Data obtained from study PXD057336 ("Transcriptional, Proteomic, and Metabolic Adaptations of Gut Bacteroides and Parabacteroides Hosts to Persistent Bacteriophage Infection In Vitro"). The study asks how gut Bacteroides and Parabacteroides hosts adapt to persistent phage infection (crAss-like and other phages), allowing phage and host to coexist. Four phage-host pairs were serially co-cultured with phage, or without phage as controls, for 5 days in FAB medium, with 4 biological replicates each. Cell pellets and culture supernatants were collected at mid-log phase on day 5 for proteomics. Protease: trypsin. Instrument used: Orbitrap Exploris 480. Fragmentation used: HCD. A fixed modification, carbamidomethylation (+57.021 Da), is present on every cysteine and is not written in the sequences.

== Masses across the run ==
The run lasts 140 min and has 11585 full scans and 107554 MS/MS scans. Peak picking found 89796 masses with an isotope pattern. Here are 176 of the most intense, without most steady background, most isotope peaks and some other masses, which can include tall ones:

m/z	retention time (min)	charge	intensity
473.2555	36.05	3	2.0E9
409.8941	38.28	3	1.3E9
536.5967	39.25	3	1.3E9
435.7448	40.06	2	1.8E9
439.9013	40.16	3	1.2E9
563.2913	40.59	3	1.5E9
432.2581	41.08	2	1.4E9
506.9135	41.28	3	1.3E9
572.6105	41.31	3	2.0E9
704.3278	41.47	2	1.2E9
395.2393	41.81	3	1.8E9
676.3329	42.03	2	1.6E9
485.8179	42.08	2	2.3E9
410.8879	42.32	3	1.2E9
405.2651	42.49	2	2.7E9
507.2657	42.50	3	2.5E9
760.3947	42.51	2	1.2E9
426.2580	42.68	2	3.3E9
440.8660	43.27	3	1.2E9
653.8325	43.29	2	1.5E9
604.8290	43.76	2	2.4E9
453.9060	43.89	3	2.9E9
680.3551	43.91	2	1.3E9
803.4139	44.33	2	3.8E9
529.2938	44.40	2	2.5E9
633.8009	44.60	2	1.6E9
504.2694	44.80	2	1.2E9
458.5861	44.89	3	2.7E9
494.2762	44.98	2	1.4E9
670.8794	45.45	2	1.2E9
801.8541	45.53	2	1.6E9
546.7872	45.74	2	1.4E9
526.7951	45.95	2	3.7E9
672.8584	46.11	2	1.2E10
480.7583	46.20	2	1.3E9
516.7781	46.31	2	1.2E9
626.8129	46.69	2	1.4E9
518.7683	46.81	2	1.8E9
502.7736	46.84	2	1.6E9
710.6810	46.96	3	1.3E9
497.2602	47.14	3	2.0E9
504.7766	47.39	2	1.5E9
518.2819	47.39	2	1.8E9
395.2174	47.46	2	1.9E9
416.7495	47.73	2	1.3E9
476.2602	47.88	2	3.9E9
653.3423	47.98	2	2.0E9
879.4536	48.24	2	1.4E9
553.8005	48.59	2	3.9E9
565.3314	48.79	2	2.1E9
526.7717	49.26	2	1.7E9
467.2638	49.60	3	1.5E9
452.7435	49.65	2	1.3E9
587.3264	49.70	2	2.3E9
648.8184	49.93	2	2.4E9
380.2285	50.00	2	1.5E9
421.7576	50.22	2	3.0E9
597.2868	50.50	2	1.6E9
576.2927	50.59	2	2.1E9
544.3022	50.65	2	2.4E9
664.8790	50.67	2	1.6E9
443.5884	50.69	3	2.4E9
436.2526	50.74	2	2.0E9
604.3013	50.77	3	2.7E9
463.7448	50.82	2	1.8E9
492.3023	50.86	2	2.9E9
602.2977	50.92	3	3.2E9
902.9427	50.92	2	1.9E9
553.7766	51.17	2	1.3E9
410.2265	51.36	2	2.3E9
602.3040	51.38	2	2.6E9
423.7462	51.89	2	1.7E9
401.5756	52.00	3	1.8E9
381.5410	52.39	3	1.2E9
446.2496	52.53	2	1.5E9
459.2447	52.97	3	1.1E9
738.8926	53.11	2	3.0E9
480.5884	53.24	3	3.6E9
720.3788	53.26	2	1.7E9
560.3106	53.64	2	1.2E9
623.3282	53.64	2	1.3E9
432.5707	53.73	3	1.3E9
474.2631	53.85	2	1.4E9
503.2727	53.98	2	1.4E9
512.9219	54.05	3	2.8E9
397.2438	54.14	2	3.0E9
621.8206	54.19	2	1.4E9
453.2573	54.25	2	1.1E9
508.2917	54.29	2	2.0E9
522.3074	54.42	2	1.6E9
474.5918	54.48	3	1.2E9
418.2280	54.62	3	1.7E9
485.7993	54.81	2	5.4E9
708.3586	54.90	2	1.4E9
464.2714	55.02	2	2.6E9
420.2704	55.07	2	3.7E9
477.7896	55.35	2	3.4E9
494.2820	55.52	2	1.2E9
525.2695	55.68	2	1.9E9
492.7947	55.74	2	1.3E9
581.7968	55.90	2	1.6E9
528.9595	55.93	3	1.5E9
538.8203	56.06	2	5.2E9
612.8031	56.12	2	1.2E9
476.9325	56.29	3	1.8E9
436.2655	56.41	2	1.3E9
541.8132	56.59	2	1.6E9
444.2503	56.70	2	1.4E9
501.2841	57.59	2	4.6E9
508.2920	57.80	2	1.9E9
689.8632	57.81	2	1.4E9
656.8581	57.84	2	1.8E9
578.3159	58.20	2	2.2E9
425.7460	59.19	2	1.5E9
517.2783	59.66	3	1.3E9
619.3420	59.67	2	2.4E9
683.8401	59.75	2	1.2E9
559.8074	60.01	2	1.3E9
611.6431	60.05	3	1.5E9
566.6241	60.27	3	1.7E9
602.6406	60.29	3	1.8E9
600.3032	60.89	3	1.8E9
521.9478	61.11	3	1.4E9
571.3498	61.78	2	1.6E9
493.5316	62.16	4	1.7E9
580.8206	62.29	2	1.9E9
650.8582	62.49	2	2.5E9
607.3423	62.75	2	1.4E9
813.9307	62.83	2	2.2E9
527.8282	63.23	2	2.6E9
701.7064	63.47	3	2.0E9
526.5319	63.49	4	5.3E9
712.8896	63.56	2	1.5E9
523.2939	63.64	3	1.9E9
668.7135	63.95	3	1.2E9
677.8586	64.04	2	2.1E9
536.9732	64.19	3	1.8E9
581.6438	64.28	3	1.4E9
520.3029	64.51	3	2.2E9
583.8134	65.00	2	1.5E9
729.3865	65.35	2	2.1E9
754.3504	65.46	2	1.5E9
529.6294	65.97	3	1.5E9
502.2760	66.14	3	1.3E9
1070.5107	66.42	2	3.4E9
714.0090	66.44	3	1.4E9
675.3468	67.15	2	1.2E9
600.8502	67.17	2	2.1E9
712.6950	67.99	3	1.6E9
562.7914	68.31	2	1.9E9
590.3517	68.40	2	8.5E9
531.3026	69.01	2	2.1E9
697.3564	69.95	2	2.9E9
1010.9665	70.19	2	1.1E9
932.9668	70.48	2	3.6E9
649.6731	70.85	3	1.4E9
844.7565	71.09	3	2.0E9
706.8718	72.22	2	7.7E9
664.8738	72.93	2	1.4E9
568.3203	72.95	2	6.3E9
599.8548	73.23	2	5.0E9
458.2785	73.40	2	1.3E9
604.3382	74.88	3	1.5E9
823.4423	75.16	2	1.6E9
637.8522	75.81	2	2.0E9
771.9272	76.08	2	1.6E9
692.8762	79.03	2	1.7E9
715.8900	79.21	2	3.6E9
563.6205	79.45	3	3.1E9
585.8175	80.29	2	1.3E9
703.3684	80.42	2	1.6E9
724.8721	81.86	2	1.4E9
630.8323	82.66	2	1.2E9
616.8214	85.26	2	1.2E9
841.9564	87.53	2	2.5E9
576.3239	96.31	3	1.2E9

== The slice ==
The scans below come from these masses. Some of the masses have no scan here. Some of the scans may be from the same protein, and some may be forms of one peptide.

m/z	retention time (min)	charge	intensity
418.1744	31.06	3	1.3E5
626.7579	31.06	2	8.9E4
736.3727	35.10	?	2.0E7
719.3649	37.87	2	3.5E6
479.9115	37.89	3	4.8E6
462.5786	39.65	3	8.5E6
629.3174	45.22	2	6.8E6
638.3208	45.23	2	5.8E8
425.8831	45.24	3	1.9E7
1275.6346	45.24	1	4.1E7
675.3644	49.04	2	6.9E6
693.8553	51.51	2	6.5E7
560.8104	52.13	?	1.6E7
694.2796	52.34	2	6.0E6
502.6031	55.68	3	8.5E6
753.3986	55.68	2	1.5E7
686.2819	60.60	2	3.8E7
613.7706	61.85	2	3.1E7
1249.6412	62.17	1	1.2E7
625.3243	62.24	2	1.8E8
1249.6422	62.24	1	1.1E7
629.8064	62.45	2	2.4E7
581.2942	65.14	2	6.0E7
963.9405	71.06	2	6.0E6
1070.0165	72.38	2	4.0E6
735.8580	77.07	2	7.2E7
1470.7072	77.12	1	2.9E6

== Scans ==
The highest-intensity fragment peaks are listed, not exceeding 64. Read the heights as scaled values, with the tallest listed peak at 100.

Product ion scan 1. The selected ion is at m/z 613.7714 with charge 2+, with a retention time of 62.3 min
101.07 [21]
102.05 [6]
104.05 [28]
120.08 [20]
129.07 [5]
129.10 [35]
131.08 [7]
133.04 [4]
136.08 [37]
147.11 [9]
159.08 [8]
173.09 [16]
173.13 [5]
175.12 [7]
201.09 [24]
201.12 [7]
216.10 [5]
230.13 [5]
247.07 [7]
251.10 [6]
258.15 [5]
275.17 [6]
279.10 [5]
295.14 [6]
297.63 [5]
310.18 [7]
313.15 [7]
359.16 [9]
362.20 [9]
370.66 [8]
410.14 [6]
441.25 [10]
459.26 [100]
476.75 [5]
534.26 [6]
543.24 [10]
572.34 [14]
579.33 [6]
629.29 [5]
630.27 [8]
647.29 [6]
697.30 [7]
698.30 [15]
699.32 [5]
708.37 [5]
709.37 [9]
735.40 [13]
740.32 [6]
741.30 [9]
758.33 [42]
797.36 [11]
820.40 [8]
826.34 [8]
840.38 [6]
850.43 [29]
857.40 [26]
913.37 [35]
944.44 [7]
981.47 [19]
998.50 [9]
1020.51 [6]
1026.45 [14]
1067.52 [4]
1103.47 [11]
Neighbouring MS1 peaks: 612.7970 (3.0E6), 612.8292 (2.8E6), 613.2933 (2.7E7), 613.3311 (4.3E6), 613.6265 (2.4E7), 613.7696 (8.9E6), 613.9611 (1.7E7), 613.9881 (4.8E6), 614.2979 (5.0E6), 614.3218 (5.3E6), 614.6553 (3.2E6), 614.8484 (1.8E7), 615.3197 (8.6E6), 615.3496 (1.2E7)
Explained peaks: 102.05 immonium E, 104.05 immonium M, 120.08 immonium F, 173.09 a2, 175.12 y1, 201.09 b2, 697.30 y5, 826.34 y6, 913.37 y7, 1026.45 y8
What it could be:
1. AEISEEDFMR, probability 99%
Source protein: Galactokinase (galK, A0A412PBX2, Bacteroides intestinalis)
Probable co-eluting peptide: KDDPSSQVMDYIPSQK/3 at m/z 613.29, with 147.11 y1, 275.17 y2, 359.16 b3, 362.20 y3, 459.26 y4, 543.24 b5, 572.34 y5, 630.27 b6, 735.40 y6, 758.33 b7, 850.43 y7, 857.40 b8, 981.47 y8, 1103.47 b10

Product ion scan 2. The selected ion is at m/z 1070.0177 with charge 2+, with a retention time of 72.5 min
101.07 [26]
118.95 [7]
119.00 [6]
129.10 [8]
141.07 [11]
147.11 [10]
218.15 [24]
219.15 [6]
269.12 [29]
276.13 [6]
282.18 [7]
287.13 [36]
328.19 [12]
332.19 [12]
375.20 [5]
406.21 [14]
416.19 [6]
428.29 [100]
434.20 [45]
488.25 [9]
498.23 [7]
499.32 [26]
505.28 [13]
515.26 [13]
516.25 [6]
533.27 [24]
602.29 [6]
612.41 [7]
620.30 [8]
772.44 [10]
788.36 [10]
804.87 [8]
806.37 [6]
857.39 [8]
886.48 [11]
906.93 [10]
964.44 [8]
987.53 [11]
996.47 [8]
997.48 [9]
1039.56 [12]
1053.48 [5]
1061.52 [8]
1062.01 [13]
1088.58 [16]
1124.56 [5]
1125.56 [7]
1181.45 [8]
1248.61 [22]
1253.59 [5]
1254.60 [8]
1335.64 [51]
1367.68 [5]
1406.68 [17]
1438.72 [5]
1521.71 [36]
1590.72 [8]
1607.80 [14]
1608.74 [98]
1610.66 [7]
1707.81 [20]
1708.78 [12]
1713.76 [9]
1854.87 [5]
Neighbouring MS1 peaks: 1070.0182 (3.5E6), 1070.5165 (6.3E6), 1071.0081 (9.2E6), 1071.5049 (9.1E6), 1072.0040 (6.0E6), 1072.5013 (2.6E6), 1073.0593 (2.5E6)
Explained peaks: 101.07 immonium Q, 129.10 y1-18, 147.11 y1, 328.19 b3, 332.19 y3, 996.47 y9, 997.48 y9 isotope, 1124.56 y10, 1125.56 b10-18, 1253.59 y11, 1254.60 y11 isotope, 1708.78 b15
What it could be:
1. VLDVCDALEKGDYETVGQK, probability 90%
Source protein: Galactokinase (galK, A0A412PBX2, Bacteroides intestinalis)

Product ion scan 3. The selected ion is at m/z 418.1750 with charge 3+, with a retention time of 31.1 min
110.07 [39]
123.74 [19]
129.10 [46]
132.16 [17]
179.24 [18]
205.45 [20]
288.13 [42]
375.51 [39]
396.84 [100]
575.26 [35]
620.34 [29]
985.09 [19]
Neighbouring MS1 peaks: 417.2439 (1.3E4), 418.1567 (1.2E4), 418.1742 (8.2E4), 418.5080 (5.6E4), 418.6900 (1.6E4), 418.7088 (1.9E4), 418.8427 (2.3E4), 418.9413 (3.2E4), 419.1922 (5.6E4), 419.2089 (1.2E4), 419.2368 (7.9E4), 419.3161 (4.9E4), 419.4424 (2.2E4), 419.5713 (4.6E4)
Explained peaks: 110.07 immonium H, 129.10 y1-18, 288.13 y5^2+, 396.84 prec-64^3+, 575.26 y5
What it could be:
1. M(+15.99)YETHHGM(+15.99)SK, probability 60%
2. another sequence or form, probability 40%
Source protein: Galactokinase (galK, A0A412PBX2, Bacteroides intestinalis), if the peptide is right

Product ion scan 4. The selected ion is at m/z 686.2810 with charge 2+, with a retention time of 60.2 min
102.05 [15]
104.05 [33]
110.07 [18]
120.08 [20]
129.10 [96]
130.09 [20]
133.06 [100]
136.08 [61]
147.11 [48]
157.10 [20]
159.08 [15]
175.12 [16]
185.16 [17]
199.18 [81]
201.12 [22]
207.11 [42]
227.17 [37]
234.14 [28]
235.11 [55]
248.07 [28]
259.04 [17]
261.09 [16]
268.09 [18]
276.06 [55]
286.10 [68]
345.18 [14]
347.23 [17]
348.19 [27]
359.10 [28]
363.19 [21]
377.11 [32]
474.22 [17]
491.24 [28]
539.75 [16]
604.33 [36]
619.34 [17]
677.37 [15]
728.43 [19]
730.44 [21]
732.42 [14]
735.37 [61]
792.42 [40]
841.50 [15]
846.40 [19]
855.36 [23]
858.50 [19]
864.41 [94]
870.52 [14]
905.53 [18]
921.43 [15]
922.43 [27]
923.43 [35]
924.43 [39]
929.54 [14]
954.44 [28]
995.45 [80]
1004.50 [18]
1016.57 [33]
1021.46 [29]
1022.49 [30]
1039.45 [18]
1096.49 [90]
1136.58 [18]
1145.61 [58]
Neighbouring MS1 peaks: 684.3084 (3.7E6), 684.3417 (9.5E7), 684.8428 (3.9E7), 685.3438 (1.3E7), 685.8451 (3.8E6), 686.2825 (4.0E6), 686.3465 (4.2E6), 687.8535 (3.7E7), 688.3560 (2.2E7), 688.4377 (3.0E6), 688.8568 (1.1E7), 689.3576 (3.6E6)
Explained peaks: 102.05 immonium E, 104.05 immonium M, 129.10 y1-18, 130.09 y1-17, 147.11 y1, 234.14 y2, 248.07 a2, 276.06 b2, 345.18 y3-18, 359.10 b3-18, 363.19 y3, 377.11 b3, 474.22 y4-17, 491.24 y4, 539.75 y9-18^2+, 604.33 y5, 735.37 y6, 846.40 y7-18, 864.41 y7, 995.45 y8, 1096.49 y9
What it could be:
1. DCTMEMLQESK, probability 99%
Source protein: Galactokinase (galK, A0A412PBX2, Bacteroides intestinalis)

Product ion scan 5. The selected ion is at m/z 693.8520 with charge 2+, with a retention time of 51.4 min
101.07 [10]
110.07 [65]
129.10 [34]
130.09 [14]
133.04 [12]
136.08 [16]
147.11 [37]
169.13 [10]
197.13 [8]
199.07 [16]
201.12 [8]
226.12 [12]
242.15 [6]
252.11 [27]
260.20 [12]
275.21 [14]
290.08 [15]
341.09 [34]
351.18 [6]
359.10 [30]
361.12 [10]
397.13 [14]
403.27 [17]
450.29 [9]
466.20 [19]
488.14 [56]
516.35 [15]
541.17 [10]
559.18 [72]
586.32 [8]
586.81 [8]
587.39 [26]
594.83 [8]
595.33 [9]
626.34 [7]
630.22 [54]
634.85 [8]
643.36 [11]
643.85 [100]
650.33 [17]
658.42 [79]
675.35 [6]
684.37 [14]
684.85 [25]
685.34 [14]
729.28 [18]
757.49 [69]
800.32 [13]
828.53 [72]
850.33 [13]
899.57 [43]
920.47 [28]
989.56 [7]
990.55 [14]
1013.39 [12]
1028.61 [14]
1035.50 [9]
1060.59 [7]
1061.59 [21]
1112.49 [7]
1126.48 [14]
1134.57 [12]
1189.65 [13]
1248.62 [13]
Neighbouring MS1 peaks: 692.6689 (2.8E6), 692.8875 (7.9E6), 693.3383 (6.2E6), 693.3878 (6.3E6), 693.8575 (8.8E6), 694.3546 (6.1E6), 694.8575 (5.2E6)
Explained peaks: 101.07 immonium Q, 129.10 y1-18, 130.09 y1-17, 133.04 immonium C(cam), 147.11 y1, 199.07 b2, 242.15 IQ internal, 275.21 y2, 290.08 CE internal, 341.09 b3-18, 359.10 b3, 361.12 CEA internal, 403.27 y3, 450.29 y9^2+, 488.14 b4, 516.35 y4, 541.17 b5-18, 559.18 b5, 587.39 y5, 594.83 y11^2+, 595.33 y11^2+ isotope, 630.22 b6, 658.42 y6, 684.85 prec-18^2+, 685.34 prec-17^2+, 729.28 b7, 757.49 y7, 800.32 b8, 828.53 y8, 899.57 y9, 1028.61 y10, 1112.49 b11
What it could be:
1. (-17.03)-QSCEAAVAAIQKK, probability 99%
Source protein: Galactokinase (galK, A0A412PBX2, Bacteroides intestinalis)
Probable co-eluting peptide: HNVDPDGDYLIK/2 at m/z 693.33, with 252.11 b2, 260.20 y2, 351.18 b3, 466.20 b4, 850.33 b8, 920.47 y8, 1013.39 b9, 1035.50 y9, 1126.48 b10, 1134.57 y10

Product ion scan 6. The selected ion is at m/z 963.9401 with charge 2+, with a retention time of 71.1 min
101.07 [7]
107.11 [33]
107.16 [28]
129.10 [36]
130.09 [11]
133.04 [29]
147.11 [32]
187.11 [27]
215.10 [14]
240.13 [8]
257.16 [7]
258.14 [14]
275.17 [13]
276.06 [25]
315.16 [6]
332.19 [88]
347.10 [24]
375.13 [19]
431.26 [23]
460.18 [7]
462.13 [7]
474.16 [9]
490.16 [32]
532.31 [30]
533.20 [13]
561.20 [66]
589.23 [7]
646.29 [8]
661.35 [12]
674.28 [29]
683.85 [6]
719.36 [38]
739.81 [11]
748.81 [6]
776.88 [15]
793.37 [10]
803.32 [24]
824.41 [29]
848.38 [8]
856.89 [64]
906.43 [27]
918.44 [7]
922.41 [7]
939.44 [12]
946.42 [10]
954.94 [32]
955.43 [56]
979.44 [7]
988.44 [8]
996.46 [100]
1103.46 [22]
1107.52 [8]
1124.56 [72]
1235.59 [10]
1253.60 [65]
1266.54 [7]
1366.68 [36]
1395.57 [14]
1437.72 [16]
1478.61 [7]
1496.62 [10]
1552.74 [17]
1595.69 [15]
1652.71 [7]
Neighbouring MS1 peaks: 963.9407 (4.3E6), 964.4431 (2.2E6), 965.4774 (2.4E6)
Against scan 2, the neutral mass is about 212.16 Da lighter. Shared peaks include that scan's y1, y3, y9, y10 and y11. Shifted by that mass: that scan's b15 to 1496.62 (b13 here).
Explained peaks: 101.07 immonium Q, 129.10 y1-18, 130.09 y1-17, 133.04 immonium C(cam), 147.11 y1, 187.11 a2, 215.10 b2, 257.16 y2-18, 258.14 y2-17, 275.17 y2, 276.06 CD internal, 315.16 y3-17, 332.19 y3, 347.10 CDA internal, 375.13 b3, 431.26 y4, 460.18 CDAL internal, 490.16 b4, 532.31 y5, 533.20 a5, 561.20 b5, 646.29 a6, 661.35 y6, 674.28 b6, 683.85 y12^2+, 719.36 y13^2+, 739.81 b13-18^2+, 748.81 b13^2+, 776.88 y14^2+, 803.32 b7, 824.41 y7, 848.38 y15-17^2+, 856.89 y15^2+, 906.43 y16^2+, 922.41 y8-17, 939.44 y8, 954.94 prec-18^2+, 955.43 prec-17^2+, 979.44 y9-17, 988.44 b9, 996.46 y9, 1103.46 b10, 1124.56 y10, 1235.59 y11-18, 1253.60 y11, 1266.54 b11, 1366.68 y12, 1395.57 b12, 1437.72 y13, 1478.61 b13-18, 1496.62 b13, 1552.74 y14, 1595.69 b14, 1652.71 b15
What it could be:
1. DVCDALEKGDYETVGQK, probability 99%
Source protein: Galactokinase (galK, A0A412PBX2, Bacteroides intestinalis)

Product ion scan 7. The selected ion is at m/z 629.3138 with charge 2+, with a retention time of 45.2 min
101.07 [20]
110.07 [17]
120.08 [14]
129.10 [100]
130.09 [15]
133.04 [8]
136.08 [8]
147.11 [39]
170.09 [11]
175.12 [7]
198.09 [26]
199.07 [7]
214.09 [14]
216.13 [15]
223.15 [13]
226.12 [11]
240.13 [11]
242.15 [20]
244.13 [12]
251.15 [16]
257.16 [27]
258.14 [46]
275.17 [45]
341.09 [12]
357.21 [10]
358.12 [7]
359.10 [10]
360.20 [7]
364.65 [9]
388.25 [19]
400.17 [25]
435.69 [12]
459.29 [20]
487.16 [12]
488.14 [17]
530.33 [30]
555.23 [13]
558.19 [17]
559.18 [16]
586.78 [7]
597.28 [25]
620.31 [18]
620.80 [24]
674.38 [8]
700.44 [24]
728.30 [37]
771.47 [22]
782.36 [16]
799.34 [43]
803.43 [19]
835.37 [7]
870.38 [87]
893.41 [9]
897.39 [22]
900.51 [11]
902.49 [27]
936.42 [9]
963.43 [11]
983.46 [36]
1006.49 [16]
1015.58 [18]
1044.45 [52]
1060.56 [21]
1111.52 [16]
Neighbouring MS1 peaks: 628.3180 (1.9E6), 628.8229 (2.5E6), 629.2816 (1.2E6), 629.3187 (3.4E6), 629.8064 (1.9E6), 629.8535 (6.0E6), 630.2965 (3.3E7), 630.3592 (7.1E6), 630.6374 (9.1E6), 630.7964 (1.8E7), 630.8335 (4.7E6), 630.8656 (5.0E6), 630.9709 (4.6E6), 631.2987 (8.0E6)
Explained peaks: 101.07 a1, 129.10 y1-18, 130.09 y1-17, 133.04 immonium C(cam), 147.11 y1, 170.09 a2, 198.09 b2, 242.15 IQ internal, 257.16 y2-18, 258.14 y2-17, 275.17 y2, 341.09 b3-17, 358.12 b3, 359.10 S(-18.01)CE internal, 388.25 y3, 459.29 y4, 487.16 b4, 530.33 y5, 558.19 b5, 620.31 prec-18^2+, 620.80 prec-17^2+, 700.44 y7, 728.30 b7, 771.47 y8, 799.34 b8, 870.38 b9, 900.51 y9, 983.46 b10, 1111.52 b11
What it could be:
1. QS(-18.01)CEAAVAAIQK, probability 85%
2. another sequence or form, probability 15%
Source protein: Galactokinase (galK, A0A412PBX2, Bacteroides intestinalis)

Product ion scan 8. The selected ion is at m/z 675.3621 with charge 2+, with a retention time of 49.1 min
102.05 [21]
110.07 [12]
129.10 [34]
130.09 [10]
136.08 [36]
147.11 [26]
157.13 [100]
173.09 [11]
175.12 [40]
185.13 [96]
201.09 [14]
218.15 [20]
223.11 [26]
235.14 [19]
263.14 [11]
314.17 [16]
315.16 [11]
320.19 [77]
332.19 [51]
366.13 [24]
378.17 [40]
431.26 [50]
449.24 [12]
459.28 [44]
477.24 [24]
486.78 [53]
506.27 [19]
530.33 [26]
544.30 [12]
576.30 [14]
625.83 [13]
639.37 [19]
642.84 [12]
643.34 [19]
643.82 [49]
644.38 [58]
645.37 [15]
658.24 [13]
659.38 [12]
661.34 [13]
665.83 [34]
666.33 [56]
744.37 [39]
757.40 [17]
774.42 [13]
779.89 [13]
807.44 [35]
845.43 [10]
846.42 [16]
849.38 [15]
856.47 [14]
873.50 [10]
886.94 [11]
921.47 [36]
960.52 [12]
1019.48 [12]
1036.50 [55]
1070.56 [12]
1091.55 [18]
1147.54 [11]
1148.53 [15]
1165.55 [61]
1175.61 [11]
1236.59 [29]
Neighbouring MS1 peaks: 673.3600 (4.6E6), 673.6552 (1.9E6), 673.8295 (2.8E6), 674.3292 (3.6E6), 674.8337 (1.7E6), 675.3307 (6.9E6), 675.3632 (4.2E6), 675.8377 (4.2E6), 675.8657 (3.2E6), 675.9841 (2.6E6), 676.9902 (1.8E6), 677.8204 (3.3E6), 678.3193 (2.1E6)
Explained peaks: 136.08 immonium Y, 175.12 y1, 235.14 a2, 263.14 b2, 378.17 b3, 449.24 a4, 459.28 y4, 477.24 b4, 486.78 y9^2+, 544.30 y10^2+, 576.30 b5, 625.83 y11^2+, 661.34 y6, 757.40 y7-17, 774.42 y7, 856.47 y8-17, 1070.56 y10-17, 1175.61 b11
What it could be:
1. VYDVVISDGARR, probability 99%
Source protein: Galactokinase (galK, A0A412PBX2, Bacteroides intestinalis)
Probable co-eluting peptide: LAEDNYNVVNAK/2 at m/z 675.33, with 147.11 y1, 185.13 b2, 218.15 y2, 314.17 b3, 332.19 y3, 431.26 y4, 530.33 y5, 807.44 y7, 1036.50 y9, 1165.55 y10, 1236.59 y11

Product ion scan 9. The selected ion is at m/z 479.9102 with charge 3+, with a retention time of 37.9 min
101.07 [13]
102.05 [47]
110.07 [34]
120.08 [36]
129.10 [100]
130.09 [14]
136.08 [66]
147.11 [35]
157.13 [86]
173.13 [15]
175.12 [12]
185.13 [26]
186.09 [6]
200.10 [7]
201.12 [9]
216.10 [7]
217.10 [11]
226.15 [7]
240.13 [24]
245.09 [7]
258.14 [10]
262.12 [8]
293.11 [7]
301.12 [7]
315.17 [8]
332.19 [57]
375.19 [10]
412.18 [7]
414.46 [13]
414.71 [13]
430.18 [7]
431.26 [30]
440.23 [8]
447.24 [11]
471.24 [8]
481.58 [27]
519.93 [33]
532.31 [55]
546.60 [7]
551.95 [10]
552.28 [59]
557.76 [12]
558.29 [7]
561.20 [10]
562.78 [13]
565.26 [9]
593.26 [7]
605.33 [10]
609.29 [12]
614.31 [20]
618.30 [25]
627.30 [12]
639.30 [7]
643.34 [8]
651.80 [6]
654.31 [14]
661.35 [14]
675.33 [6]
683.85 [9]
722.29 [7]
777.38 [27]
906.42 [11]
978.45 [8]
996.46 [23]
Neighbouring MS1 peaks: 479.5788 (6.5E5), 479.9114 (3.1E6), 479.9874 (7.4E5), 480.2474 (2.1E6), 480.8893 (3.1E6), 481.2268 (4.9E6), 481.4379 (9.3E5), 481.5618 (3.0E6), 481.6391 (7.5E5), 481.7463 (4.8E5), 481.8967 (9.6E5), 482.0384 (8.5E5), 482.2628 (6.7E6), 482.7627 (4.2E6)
Against scan 6, the neutral mass is about 489.16 Da lighter. Shared peaks include scan 6's y1, y3, y4, y5, y6, y9 and y12^2+. Moved by the same mass: that scan's b6 to 185.13 (b2 here), b10 to 614.31 (b6 here), b11 to 777.38 (b7 here), b12 to 906.42 (b8 here).
Explained peaks: 101.07 immonium Q, 102.05 immonium E, 129.10 y1-18, 130.09 y1-17, 136.08 immonium Y, 147.11 y1, 157.13 a2, 173.13 TV-28 internal, 185.13 b2, 186.09 GQ internal, 201.12 TV internal, 258.14 y2-17, 293.11 YE internal, 315.17 y3-17, 332.19 y3, 431.26 y4, 532.31 y5, 562.78 y10^2+, 614.31 b6, 618.30 y11-18^2+, 627.30 y11^2+, 643.34 y6-18, 661.35 y6, 675.33 y12-17^2+, 683.85 y12^2+, 777.38 b7, 906.42 b8, 978.45 y9-18, 996.46 y9
What it could be:
1. ALEKGDYETVGQK, probability 99%
Source protein: Galactokinase (galK, A0A412PBX2, Bacteroides intestinalis)

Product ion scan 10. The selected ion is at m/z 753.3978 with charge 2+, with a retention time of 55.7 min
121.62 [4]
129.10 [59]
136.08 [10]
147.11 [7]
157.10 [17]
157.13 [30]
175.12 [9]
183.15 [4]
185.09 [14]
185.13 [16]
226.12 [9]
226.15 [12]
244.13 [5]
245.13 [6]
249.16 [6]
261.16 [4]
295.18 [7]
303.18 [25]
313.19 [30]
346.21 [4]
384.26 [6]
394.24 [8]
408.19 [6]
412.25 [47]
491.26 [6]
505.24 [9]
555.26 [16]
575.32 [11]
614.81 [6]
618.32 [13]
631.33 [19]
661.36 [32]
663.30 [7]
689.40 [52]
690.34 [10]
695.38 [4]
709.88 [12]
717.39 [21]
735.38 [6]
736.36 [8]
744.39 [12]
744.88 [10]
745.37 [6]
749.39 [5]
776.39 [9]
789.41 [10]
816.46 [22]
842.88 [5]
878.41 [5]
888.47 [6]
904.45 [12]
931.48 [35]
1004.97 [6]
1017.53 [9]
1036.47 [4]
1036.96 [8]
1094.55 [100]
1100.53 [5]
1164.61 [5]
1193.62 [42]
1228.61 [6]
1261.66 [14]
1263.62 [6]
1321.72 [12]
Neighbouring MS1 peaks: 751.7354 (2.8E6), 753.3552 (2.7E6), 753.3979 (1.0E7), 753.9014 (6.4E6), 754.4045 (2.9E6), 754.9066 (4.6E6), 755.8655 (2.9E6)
Explained peaks: 136.08 immonium Y, 157.10 a2, 175.12 y1, 185.09 b2, 226.15 PK internal, 295.18 b3-18, 303.18 y3, 313.19 b3, 384.26 a4, 394.24 b4-18, 412.25 b4, 505.24 y5, 575.32 b5, 618.32 y6, 661.36 y12^2+, 690.34 b6, 709.88 y13^2+, 717.39 y7, 744.39 prec-18^2+, 744.88 prec-17^2+, 789.41 b7, 816.46 y8, 931.48 y9, 1094.55 y10, 1193.62 y11, 1321.72 y12
What it could be:
1. SPKVYDVVISDGAR, probability 99%
Source protein: Galactokinase (galK, A0A412PBX2, Bacteroides intestinalis)

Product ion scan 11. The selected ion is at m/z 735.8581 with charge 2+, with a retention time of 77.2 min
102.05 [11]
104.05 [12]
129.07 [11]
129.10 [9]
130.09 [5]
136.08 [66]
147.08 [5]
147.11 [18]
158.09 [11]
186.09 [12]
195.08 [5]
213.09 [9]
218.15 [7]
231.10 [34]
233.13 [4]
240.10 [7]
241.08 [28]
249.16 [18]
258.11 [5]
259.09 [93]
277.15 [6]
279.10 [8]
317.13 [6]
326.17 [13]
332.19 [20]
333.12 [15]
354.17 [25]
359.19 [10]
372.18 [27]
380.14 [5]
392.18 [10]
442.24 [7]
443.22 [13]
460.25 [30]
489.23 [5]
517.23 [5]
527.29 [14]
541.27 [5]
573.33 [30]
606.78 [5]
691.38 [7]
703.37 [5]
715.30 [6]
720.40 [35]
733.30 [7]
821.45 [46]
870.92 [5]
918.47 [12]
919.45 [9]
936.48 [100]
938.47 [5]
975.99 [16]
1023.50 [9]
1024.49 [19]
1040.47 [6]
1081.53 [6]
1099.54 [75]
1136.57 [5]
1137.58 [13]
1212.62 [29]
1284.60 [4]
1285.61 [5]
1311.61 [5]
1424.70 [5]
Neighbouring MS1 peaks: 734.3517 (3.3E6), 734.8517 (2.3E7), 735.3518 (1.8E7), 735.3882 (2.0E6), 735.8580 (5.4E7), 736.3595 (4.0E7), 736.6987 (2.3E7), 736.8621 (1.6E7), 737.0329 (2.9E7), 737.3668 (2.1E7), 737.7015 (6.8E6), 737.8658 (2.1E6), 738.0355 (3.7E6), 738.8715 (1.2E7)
Explained peaks: 102.05 a1, 129.10 y1-18, 130.09 y1-17, 136.08 immonium Y, 147.11 y1, 158.09 NA-28 internal, 186.09 NA internal, 218.15 y2, 231.10 a2, 241.08 b2-18, 249.16 LY-28 internal, 259.09 b2, 277.15 LY internal, 279.10 YD internal, 332.19 y3, 354.17 b3-18, 372.18 b3, 380.14 YDT internal, 392.18 LYD internal, 442.24 y4-18, 443.22 y4-17, 460.25 y4, 517.23 b4-18, 541.27 y9-18^2+, 573.33 y5, 720.40 y6, 733.30 b6-18, 821.45 y7, 918.47 y8-18, 919.45 y8-17, 936.48 y8, 1081.53 y9-18, 1099.54 y9, 1212.62 y10
What it could be:
1. EELYDTFIQNAK, probability 99%
Source protein: Galactokinase (galK, A0A412PBX2, Bacteroides intestinalis)

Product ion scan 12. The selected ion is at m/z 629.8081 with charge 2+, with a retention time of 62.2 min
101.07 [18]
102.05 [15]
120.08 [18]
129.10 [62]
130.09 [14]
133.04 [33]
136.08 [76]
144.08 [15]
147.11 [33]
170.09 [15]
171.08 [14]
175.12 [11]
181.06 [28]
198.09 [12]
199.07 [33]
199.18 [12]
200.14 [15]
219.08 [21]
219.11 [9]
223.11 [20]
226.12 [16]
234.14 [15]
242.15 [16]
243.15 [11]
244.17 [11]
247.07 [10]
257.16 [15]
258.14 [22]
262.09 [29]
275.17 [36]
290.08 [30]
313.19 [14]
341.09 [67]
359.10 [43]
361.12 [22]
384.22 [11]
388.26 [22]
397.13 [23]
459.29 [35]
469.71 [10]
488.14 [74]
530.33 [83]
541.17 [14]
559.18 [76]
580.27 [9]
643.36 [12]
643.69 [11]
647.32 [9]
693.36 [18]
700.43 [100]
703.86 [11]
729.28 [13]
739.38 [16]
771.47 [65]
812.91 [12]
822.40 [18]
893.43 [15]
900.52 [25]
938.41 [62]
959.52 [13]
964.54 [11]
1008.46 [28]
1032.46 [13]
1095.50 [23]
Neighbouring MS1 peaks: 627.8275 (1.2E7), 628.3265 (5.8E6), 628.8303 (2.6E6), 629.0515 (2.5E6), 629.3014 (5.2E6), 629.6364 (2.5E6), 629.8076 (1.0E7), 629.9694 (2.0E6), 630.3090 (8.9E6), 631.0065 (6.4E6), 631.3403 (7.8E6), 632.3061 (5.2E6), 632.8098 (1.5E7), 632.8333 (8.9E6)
Compared with scan 5, this peptide measures about 128.09 Da lighter. Shared peaks include scan 5's b2, b3, b4, b5 and y1. Shifted by that mass: scan 5's y3 to 275.17 (y2 here), y4 to 388.26 (y3 here), y5 to 459.29 (y4 here), y6 to 530.33 (y5 here), y8 to 700.43 (y7 here).
Explained peaks: 101.07 immonium Q, 102.05 immonium E, 129.10 y1-18, 130.09 y1-17, 133.04 immonium C(cam), 147.11 y1, 171.08 a2, 181.06 b2-18, 199.07 b2, 242.15 IQ internal, 257.16 y2-18, 258.14 y2-17, 262.09 CE-28 internal, 275.17 y2, 290.08 CE internal, 313.19 AIQ internal, 341.09 b3-18, 359.10 b3, 361.12 CEA internal, 384.22 AAIQ internal, 388.26 y3, 459.29 y4, 488.14 b4, 530.33 y5, 541.17 b5-18, 559.18 b5, 700.43 y7, 771.47 y8, 900.52 y9
What it could be:
1. (-17.03)-QSCEAAVAAIQK, probability 99%
Source protein: Galactokinase (galK, A0A412PBX2, Bacteroides intestinalis)

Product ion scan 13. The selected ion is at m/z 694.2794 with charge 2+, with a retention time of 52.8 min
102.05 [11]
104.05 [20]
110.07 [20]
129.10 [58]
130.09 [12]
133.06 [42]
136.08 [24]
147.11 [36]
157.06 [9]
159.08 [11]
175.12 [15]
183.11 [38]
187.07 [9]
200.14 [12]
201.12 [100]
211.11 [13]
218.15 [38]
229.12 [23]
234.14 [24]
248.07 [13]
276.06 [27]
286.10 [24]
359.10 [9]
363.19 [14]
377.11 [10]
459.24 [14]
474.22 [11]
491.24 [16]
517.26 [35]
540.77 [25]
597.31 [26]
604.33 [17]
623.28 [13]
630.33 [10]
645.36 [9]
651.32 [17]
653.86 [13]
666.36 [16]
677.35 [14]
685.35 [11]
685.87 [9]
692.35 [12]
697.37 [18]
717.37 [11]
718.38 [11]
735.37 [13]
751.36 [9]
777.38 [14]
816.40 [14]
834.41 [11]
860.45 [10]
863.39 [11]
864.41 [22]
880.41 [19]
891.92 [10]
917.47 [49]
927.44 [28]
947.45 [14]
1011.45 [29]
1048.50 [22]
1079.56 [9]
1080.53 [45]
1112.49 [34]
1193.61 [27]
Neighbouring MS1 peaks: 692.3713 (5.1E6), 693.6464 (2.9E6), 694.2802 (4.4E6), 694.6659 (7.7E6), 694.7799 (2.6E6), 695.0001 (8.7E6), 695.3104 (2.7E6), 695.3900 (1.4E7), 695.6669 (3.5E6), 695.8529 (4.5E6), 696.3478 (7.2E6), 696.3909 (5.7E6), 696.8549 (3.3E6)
Compared with scan 4, the neutral mass is about 16.00 Da heavier. Recurring here: that scan's b3, y1, y2, y3, y4, y5, y6 and y7. Shifted by that mass: that scan's y8 to 1011.45, y9 to 1112.49.
Explained peaks: 102.05 immonium E, 104.05 immonium M, 129.10 y1-18, 130.09 y1-17, 147.11 y1, 234.14 y2, 248.07 a2, 276.06 b2, 359.10 b3-18, 363.19 y3, 377.11 b3, 491.24 y4, 604.33 y5, 735.37 y6, 864.41 y7, 947.45 y8-64, 1011.45 y8, 1112.49 y9
What it could be:
1. DCTM(+15.99)EMLQESK, probability 60%
2. DCTMEM(+15.99)LQESK, probability 35%
Too few site-determining ions to place the modification firmly.
Source protein: Galactokinase (galK, A0A412PBX2, Bacteroides intestinalis)

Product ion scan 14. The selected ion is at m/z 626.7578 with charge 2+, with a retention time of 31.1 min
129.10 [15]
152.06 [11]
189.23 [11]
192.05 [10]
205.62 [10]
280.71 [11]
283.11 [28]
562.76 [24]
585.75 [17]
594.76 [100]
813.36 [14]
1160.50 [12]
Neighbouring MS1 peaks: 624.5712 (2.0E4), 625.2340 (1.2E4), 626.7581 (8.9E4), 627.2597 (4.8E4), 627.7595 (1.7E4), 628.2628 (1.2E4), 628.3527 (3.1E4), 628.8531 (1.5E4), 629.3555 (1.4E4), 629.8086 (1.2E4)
Explained peaks: 129.10 y1-18, 283.11 a2, 594.76 prec-64^2+, 813.36 y7
What it could be:
1. M(+15.99)YETHHGM(+15.99)SK, probability 60%
2. another sequence or form, probability 40%
Source protein: Galactokinase (galK, A0A412PBX2, Bacteroides intestinalis), if the peptide is right

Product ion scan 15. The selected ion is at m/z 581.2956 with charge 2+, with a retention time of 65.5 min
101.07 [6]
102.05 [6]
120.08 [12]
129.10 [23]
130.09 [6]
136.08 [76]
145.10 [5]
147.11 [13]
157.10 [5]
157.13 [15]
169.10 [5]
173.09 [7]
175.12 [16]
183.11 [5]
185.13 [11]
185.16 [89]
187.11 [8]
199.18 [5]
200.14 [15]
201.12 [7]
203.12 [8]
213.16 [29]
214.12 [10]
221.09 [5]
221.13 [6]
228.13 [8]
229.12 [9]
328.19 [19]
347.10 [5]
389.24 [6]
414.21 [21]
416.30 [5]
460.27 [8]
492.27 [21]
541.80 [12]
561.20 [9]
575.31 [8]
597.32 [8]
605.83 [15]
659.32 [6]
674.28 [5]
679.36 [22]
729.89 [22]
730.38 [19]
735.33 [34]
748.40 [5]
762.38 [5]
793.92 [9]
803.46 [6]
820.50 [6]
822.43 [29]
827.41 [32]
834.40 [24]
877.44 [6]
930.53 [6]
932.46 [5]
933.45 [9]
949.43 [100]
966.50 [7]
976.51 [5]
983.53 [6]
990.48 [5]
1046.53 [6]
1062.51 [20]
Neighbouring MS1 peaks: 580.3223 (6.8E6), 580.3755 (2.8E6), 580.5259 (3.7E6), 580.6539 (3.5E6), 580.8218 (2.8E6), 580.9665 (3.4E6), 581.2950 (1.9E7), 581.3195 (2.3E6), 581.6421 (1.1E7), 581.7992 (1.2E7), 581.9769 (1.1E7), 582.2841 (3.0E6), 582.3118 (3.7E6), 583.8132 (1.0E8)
Explained peaks: 102.05 immonium E, 129.10 y1-18, 130.09 y1-17, 147.11 y1, 185.16 a2, 213.16 b2, 328.19 b3, 347.10 CDA internal, 389.24 y3, 460.27 y4, 575.31 y5, 735.33 y6, 834.40 y7, 949.43 y8, 1062.51 y9
What it could be:
1. VLDVCDALEK, probability 99%
Source protein: Galactokinase (galK, A0A412PBX2, Bacteroides intestinalis)

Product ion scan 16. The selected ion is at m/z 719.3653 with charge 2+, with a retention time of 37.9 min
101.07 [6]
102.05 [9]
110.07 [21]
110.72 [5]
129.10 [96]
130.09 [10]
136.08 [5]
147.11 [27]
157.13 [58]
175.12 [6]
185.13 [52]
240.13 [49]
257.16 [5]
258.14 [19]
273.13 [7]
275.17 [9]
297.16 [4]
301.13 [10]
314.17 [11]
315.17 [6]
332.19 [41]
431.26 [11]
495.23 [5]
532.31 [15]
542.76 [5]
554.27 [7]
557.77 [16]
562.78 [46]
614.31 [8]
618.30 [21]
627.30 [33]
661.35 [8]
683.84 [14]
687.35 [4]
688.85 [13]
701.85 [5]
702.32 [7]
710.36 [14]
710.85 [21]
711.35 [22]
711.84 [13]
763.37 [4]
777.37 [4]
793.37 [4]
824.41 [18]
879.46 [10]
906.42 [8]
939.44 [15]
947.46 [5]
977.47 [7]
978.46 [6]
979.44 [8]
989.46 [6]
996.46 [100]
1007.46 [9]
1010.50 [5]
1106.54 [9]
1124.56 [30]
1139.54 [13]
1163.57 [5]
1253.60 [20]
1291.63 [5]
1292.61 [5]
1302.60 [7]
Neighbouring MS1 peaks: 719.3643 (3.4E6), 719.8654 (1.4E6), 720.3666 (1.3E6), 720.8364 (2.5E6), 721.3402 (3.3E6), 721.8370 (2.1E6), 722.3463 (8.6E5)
Same neutral mass as scan 9, at another charge and at about the same time. The peaks in common include scan 9's y3, y4, y5, y6, y9, y10^2+, y11^2+ and y12^2+.
Explained peaks: 101.07 immonium Q, 102.05 immonium E, 129.10 y1-18, 130.09 y1-17, 136.08 immonium Y, 147.11 y1, 157.13 a2, 185.13 b2, 257.16 y2-18, 258.14 y2-17, 275.17 y2, 314.17 b3, 315.17 y3-17, 332.19 y3, 431.26 y4, 495.23 b9-18^2+, 532.31 y5, 554.27 y10-17^2+, 562.78 y10^2+, 614.31 b6, 618.30 y11-18^2+, 627.30 y11^2+, 661.35 y6, 683.84 y12^2+, 710.36 prec-18^2+, 710.85 prec-17^2+, 711.35 prec-17^2+ isotope, 777.37 b7, 824.41 y7, 906.42 b8, 939.44 y8, 978.46 y9-18, 979.44 y9-17, 989.46 b9-18, 996.46 y9, 1007.46 b9, 1106.54 b10, 1124.56 y10, 1163.57 b11, 1253.60 y11
What it could be:
1. ALEKGDYETVGQK, probability 99%
Source protein: Galactokinase (galK, A0A412PBX2, Bacteroides intestinalis)

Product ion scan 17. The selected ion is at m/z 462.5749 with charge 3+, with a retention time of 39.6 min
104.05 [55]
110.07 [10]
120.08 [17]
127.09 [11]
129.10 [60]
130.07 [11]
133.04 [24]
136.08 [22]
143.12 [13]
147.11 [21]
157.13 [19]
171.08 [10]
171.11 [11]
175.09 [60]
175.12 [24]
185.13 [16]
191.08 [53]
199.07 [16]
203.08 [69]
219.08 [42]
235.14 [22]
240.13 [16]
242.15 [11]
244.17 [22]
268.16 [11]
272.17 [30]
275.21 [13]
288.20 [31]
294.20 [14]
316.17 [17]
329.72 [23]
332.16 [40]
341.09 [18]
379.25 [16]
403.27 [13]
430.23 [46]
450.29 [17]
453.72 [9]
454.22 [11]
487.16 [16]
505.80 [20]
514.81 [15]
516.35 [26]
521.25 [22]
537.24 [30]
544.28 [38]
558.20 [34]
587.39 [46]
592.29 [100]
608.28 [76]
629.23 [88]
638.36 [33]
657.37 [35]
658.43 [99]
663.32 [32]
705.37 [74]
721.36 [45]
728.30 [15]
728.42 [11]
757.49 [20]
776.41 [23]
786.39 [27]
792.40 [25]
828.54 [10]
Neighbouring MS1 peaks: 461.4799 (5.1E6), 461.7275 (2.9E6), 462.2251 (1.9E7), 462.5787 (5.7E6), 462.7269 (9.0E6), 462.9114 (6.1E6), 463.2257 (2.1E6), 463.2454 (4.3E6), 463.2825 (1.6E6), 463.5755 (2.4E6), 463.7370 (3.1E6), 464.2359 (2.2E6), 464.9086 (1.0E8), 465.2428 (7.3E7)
Explained peaks: 129.10 y1-18, 133.04 immonium C(cam), 147.11 y1, 199.07 b2-17, 242.15 AAV internal, 275.21 y2, 294.20 y5^2+, 329.72 y6^2+, 379.25 y7^2+, 403.27 y3, 450.29 y9^2+, 487.16 b4, 505.80 y10^2+, 516.35 y4, 558.20 b5, 587.39 y5, 629.23 b6, 658.43 y6, 728.30 b7, 757.49 y7, 828.54 y8
What it could be:
1. QSCE(-18.01)AAVAAIQKK, probability 45%
2. QS(-18.01)CEAAVAAIQKK, probability 45%
Too few site-determining ions to place the modification firmly.
Source protein: Galactokinase (galK, A0A412PBX2, Bacteroides intestinalis)

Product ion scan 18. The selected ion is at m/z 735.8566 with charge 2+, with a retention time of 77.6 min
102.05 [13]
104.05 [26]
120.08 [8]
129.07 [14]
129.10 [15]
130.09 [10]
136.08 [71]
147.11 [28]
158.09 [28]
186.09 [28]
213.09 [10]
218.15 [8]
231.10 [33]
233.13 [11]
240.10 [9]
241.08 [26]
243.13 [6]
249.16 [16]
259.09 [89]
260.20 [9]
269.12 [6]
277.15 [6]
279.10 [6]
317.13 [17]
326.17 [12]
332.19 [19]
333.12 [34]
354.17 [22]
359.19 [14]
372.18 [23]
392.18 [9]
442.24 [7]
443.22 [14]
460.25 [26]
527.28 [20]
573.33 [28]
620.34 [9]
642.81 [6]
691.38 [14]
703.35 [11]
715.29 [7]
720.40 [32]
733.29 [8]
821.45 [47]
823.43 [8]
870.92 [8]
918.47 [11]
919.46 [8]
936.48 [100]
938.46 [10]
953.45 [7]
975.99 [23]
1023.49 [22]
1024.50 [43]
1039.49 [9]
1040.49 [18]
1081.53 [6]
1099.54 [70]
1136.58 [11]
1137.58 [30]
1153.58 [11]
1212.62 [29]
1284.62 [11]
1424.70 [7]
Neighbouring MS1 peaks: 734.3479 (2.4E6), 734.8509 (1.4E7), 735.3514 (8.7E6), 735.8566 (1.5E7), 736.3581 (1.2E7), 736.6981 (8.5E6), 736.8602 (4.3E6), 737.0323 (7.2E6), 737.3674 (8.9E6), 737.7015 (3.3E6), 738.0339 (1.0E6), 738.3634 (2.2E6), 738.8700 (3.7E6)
Same precursor as scan 11 and at about the same time. The peaks in common include scan 11's y3, y4, y5, y6, y7, y8, y9 and y10.
Explained peaks: 102.05 a1, 120.08 immonium F, 129.10 y1-18, 130.09 y1-17, 136.08 immonium Y, 147.11 y1, 218.15 y2, 231.10 a2, 241.08 b2-18, 243.13 EL internal, 249.16 LY-28 internal, 259.09 b2, 277.15 LY internal, 279.10 YD internal, 332.19 y3, 354.17 b3-18, 372.18 b3, 392.18 LYD internal, 442.24 y4-18, 443.22 y4-17, 460.25 y4, 573.33 y5, 720.40 y6, 821.45 y7, 918.47 y8-18, 919.46 y8-17, 936.48 y8, 1081.53 y9-18, 1099.54 y9, 1212.62 y10
What it could be:
1. EELYDTFIQNAK, probability 99%
Source protein: Galactokinase (galK, A0A412PBX2, Bacteroides intestinalis)
Probable co-eluting peptide: NAM(+15.99)LSNMACSLIK/2 at m/z 734.85, with 186.09 b2, 260.20 y2, 333.12 b3, 620.34 y5, 691.38 y6, 1023.49 y9, 1136.58 y10

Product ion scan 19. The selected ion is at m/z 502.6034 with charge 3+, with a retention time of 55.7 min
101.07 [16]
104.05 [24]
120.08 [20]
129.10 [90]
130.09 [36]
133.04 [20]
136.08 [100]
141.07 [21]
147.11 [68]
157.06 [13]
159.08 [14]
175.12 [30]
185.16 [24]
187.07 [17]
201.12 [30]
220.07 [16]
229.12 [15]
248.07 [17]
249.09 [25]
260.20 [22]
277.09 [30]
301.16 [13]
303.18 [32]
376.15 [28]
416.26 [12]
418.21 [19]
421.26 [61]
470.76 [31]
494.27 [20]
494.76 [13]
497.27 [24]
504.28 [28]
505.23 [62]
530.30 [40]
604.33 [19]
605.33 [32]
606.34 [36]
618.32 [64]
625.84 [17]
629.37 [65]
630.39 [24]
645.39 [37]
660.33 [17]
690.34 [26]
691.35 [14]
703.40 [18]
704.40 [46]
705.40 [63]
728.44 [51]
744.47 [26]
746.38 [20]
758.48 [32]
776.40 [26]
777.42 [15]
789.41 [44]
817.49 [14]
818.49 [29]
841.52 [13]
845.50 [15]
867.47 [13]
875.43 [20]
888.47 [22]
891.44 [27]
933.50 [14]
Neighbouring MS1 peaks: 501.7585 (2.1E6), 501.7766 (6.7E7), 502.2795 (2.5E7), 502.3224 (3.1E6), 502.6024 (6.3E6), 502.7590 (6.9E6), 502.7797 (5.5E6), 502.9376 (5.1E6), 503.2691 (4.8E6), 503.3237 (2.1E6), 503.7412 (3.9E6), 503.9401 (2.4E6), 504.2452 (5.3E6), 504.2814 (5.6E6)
Same neutral mass as scan 10, at another charge and at about the same time. Shared peaks include scan 10's b6, b7, y1, y3, y5 and y6.
Explained peaks: 136.08 immonium Y, 175.12 y1, 303.18 y3, 505.23 y5, 618.32 y6, 690.34 b6, 789.41 b7
What it could be:
1. SPKVYDVVISDGAR, probability 99%
Source protein: Galactokinase (galK, A0A412PBX2, Bacteroides intestinalis)

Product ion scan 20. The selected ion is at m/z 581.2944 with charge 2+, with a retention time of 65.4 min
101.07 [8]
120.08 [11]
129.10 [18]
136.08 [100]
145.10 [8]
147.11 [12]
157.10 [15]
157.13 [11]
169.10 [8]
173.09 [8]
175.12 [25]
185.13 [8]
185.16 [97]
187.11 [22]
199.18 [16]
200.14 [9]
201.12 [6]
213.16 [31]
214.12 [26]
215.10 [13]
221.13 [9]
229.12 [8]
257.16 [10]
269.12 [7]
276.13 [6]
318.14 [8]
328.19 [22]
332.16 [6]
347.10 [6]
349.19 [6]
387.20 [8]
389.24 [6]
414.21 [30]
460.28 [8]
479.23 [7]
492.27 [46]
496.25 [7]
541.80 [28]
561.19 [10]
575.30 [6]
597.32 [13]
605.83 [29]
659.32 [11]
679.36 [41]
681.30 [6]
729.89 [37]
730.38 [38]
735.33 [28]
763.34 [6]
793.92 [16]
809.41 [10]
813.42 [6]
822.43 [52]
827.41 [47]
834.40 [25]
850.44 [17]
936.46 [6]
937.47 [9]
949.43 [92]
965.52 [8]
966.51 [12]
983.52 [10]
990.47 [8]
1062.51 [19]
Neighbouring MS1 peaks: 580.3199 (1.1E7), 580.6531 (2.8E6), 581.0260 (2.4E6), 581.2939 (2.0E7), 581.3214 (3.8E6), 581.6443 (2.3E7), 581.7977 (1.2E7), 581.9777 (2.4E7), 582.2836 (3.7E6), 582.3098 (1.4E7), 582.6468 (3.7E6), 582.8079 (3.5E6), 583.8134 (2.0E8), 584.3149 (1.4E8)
Same precursor as scan 15 and at about the same time. Recurring here: scan 15's y1, y3, y4, y5, y6, y7, y8 and y9.
Explained peaks: 129.10 y1-18, 147.11 y1, 185.16 a2, 213.16 b2, 328.19 b3, 347.10 CDA internal, 389.24 y3, 460.28 y4, 575.30 y5, 735.33 y6, 834.40 y7, 949.43 y8, 1062.51 y9
What it could be:
1. VLDVCDALEK, probability 99%
Source protein: Galactokinase (galK, A0A412PBX2, Bacteroides intestinalis)
Probable co-eluting peptide: ATYPAYFMAK/2 at m/z 581.78, with 173.09 b2, 349.19 y3, 659.32 y5, 827.41 y7, 990.47 y8

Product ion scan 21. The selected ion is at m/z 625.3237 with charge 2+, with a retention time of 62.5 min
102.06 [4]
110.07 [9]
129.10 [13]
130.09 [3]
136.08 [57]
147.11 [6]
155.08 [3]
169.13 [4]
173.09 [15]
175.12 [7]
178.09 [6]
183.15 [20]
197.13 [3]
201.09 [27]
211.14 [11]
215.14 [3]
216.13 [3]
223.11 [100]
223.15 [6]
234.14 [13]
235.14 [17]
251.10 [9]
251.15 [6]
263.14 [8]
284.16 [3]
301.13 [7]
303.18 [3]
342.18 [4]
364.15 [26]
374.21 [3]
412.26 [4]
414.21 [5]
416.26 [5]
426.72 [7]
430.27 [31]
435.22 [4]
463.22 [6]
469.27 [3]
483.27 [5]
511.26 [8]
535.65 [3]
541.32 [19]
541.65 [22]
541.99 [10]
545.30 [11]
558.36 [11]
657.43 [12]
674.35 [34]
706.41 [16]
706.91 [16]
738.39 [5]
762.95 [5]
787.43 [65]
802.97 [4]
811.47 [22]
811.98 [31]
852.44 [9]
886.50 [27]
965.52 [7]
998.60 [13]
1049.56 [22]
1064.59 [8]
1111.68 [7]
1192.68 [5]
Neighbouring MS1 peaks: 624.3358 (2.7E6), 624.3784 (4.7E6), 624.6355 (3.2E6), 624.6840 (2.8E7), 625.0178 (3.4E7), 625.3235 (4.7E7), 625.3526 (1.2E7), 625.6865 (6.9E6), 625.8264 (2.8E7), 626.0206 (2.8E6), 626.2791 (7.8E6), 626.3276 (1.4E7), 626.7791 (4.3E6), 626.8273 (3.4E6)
Explained peaks: 102.06 immonium E, 136.08 immonium Y, 173.09 a2, 175.12 y1, 201.09 b2, 303.18 y2, 364.15 b3, 416.26 y3, 435.22 a4, 463.22 b4, 545.30 y4, 674.35 y5, 787.43 y6, 886.50 y7, 1049.56 y8
What it could be:
1. AEYVIEEIQR, probability 99%
Source protein: Galactokinase (galK, A0A412PBX2, Bacteroides intestinalis)

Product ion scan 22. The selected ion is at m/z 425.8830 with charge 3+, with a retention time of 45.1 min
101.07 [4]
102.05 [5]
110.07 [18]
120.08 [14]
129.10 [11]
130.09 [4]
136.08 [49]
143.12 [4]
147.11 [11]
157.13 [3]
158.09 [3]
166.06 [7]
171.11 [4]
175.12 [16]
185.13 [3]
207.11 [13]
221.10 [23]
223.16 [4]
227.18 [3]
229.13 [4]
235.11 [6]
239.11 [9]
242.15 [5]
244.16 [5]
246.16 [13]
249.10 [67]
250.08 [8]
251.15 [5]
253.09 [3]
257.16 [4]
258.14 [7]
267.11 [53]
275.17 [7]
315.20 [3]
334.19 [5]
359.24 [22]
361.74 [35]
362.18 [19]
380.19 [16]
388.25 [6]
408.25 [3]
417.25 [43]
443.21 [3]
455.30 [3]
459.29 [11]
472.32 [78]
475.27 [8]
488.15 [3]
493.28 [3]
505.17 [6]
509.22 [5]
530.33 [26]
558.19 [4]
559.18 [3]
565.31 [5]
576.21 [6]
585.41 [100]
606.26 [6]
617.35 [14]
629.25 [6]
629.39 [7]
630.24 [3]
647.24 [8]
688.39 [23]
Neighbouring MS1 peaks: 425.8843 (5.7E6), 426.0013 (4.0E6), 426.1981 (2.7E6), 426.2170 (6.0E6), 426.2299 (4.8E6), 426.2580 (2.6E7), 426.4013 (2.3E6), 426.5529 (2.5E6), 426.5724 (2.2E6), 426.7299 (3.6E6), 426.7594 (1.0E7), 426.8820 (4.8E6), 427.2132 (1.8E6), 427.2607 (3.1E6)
Relative to scan 12, this peptide measures about 17.03 Da heavier. The peaks in common include that scan's y1, y2, y3, y4 and y5. Shifted by that mass: scan 12's b4 to 505.17, b5 to 576.21.
Explained peaks: 101.07 a1, 102.05 immonium E, 129.10 y1-18, 130.09 y1-17, 147.11 y1, 257.16 y2-18, 258.14 y2-17, 275.17 y2, 315.20 y6^2+, 388.25 y3, 459.29 y4, 488.15 b4-17, 505.17 b4, 530.33 y5, 558.19 b5-18, 559.18 b5-17, 576.21 b5, 629.39 y6, 647.24 b6
What it could be:
1. QSCEAAVAAIQK, probability 90%
Source protein: Galactokinase (galK, A0A412PBX2, Bacteroides intestinalis)
Probable co-eluting peptide: EHILLAR/2 at m/z 426.26, with 175.12 y1, 246.16 y2, 267.11 b2, 359.24 y3, 380.19 b3, 472.32 y4, 493.28 b4, 585.41 y5

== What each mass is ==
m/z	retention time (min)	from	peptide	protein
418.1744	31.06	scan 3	M(+15.99)YETHHGM(+15.99)SK (uncertain)	galK, if the peptide is right
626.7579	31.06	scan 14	M(+15.99)YETHHGM(+15.99)SK (uncertain)	galK, if the peptide is right
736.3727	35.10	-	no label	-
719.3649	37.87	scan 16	ALEKGDYETVGQK	galK
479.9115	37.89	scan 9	ALEKGDYETVGQK	galK
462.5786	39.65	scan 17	QSCE(-18.01)AAVAAIQKK (site uncertain)	galK
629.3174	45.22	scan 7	QS(-18.01)CEAAVAAIQK	galK
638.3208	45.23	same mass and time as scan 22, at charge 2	QSCEAAVAAIQK	galK
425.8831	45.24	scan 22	QSCEAAVAAIQK	galK
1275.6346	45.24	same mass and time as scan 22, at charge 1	QSCEAAVAAIQK	galK
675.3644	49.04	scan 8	VYDVVISDGARR	galK
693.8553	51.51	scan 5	(-17.03)-QSCEAAVAAIQKK	galK
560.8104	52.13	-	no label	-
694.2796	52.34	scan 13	DCTM(+15.99)EMLQESK (site uncertain)	galK
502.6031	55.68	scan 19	SPKVYDVVISDGAR	galK
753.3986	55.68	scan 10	SPKVYDVVISDGAR	galK
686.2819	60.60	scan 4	DCTMEMLQESK	galK
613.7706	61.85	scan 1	AEISEEDFMR	galK
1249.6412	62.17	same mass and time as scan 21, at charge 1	AEYVIEEIQR	galK
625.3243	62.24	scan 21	AEYVIEEIQR	galK
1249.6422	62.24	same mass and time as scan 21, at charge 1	AEYVIEEIQR	galK
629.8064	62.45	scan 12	(-17.03)-QSCEAAVAAIQK	galK
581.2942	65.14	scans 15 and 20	VLDVCDALEK	galK
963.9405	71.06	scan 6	DVCDALEKGDYETVGQK	galK
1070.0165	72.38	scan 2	VLDVCDALEKGDYETVGQK	galK
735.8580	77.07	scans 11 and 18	EELYDTFIQNAK	galK
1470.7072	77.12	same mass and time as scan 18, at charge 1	EELYDTFIQNAK	galK

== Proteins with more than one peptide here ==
- Scans 1, 2, 4, 5, 6, 7, 8, 9, 10, 11, 12, 13, 15, 16, 17, 18, 19, 20, 21 and 22: 12 peptides of Galactokinase (galK, A0A412PBX2, Bacteroides intestinalis). These scans cover residues 226-238, 247-296, 347-358 and 368-382 of its 384 residues. Scans 3 and 14 may belong here too.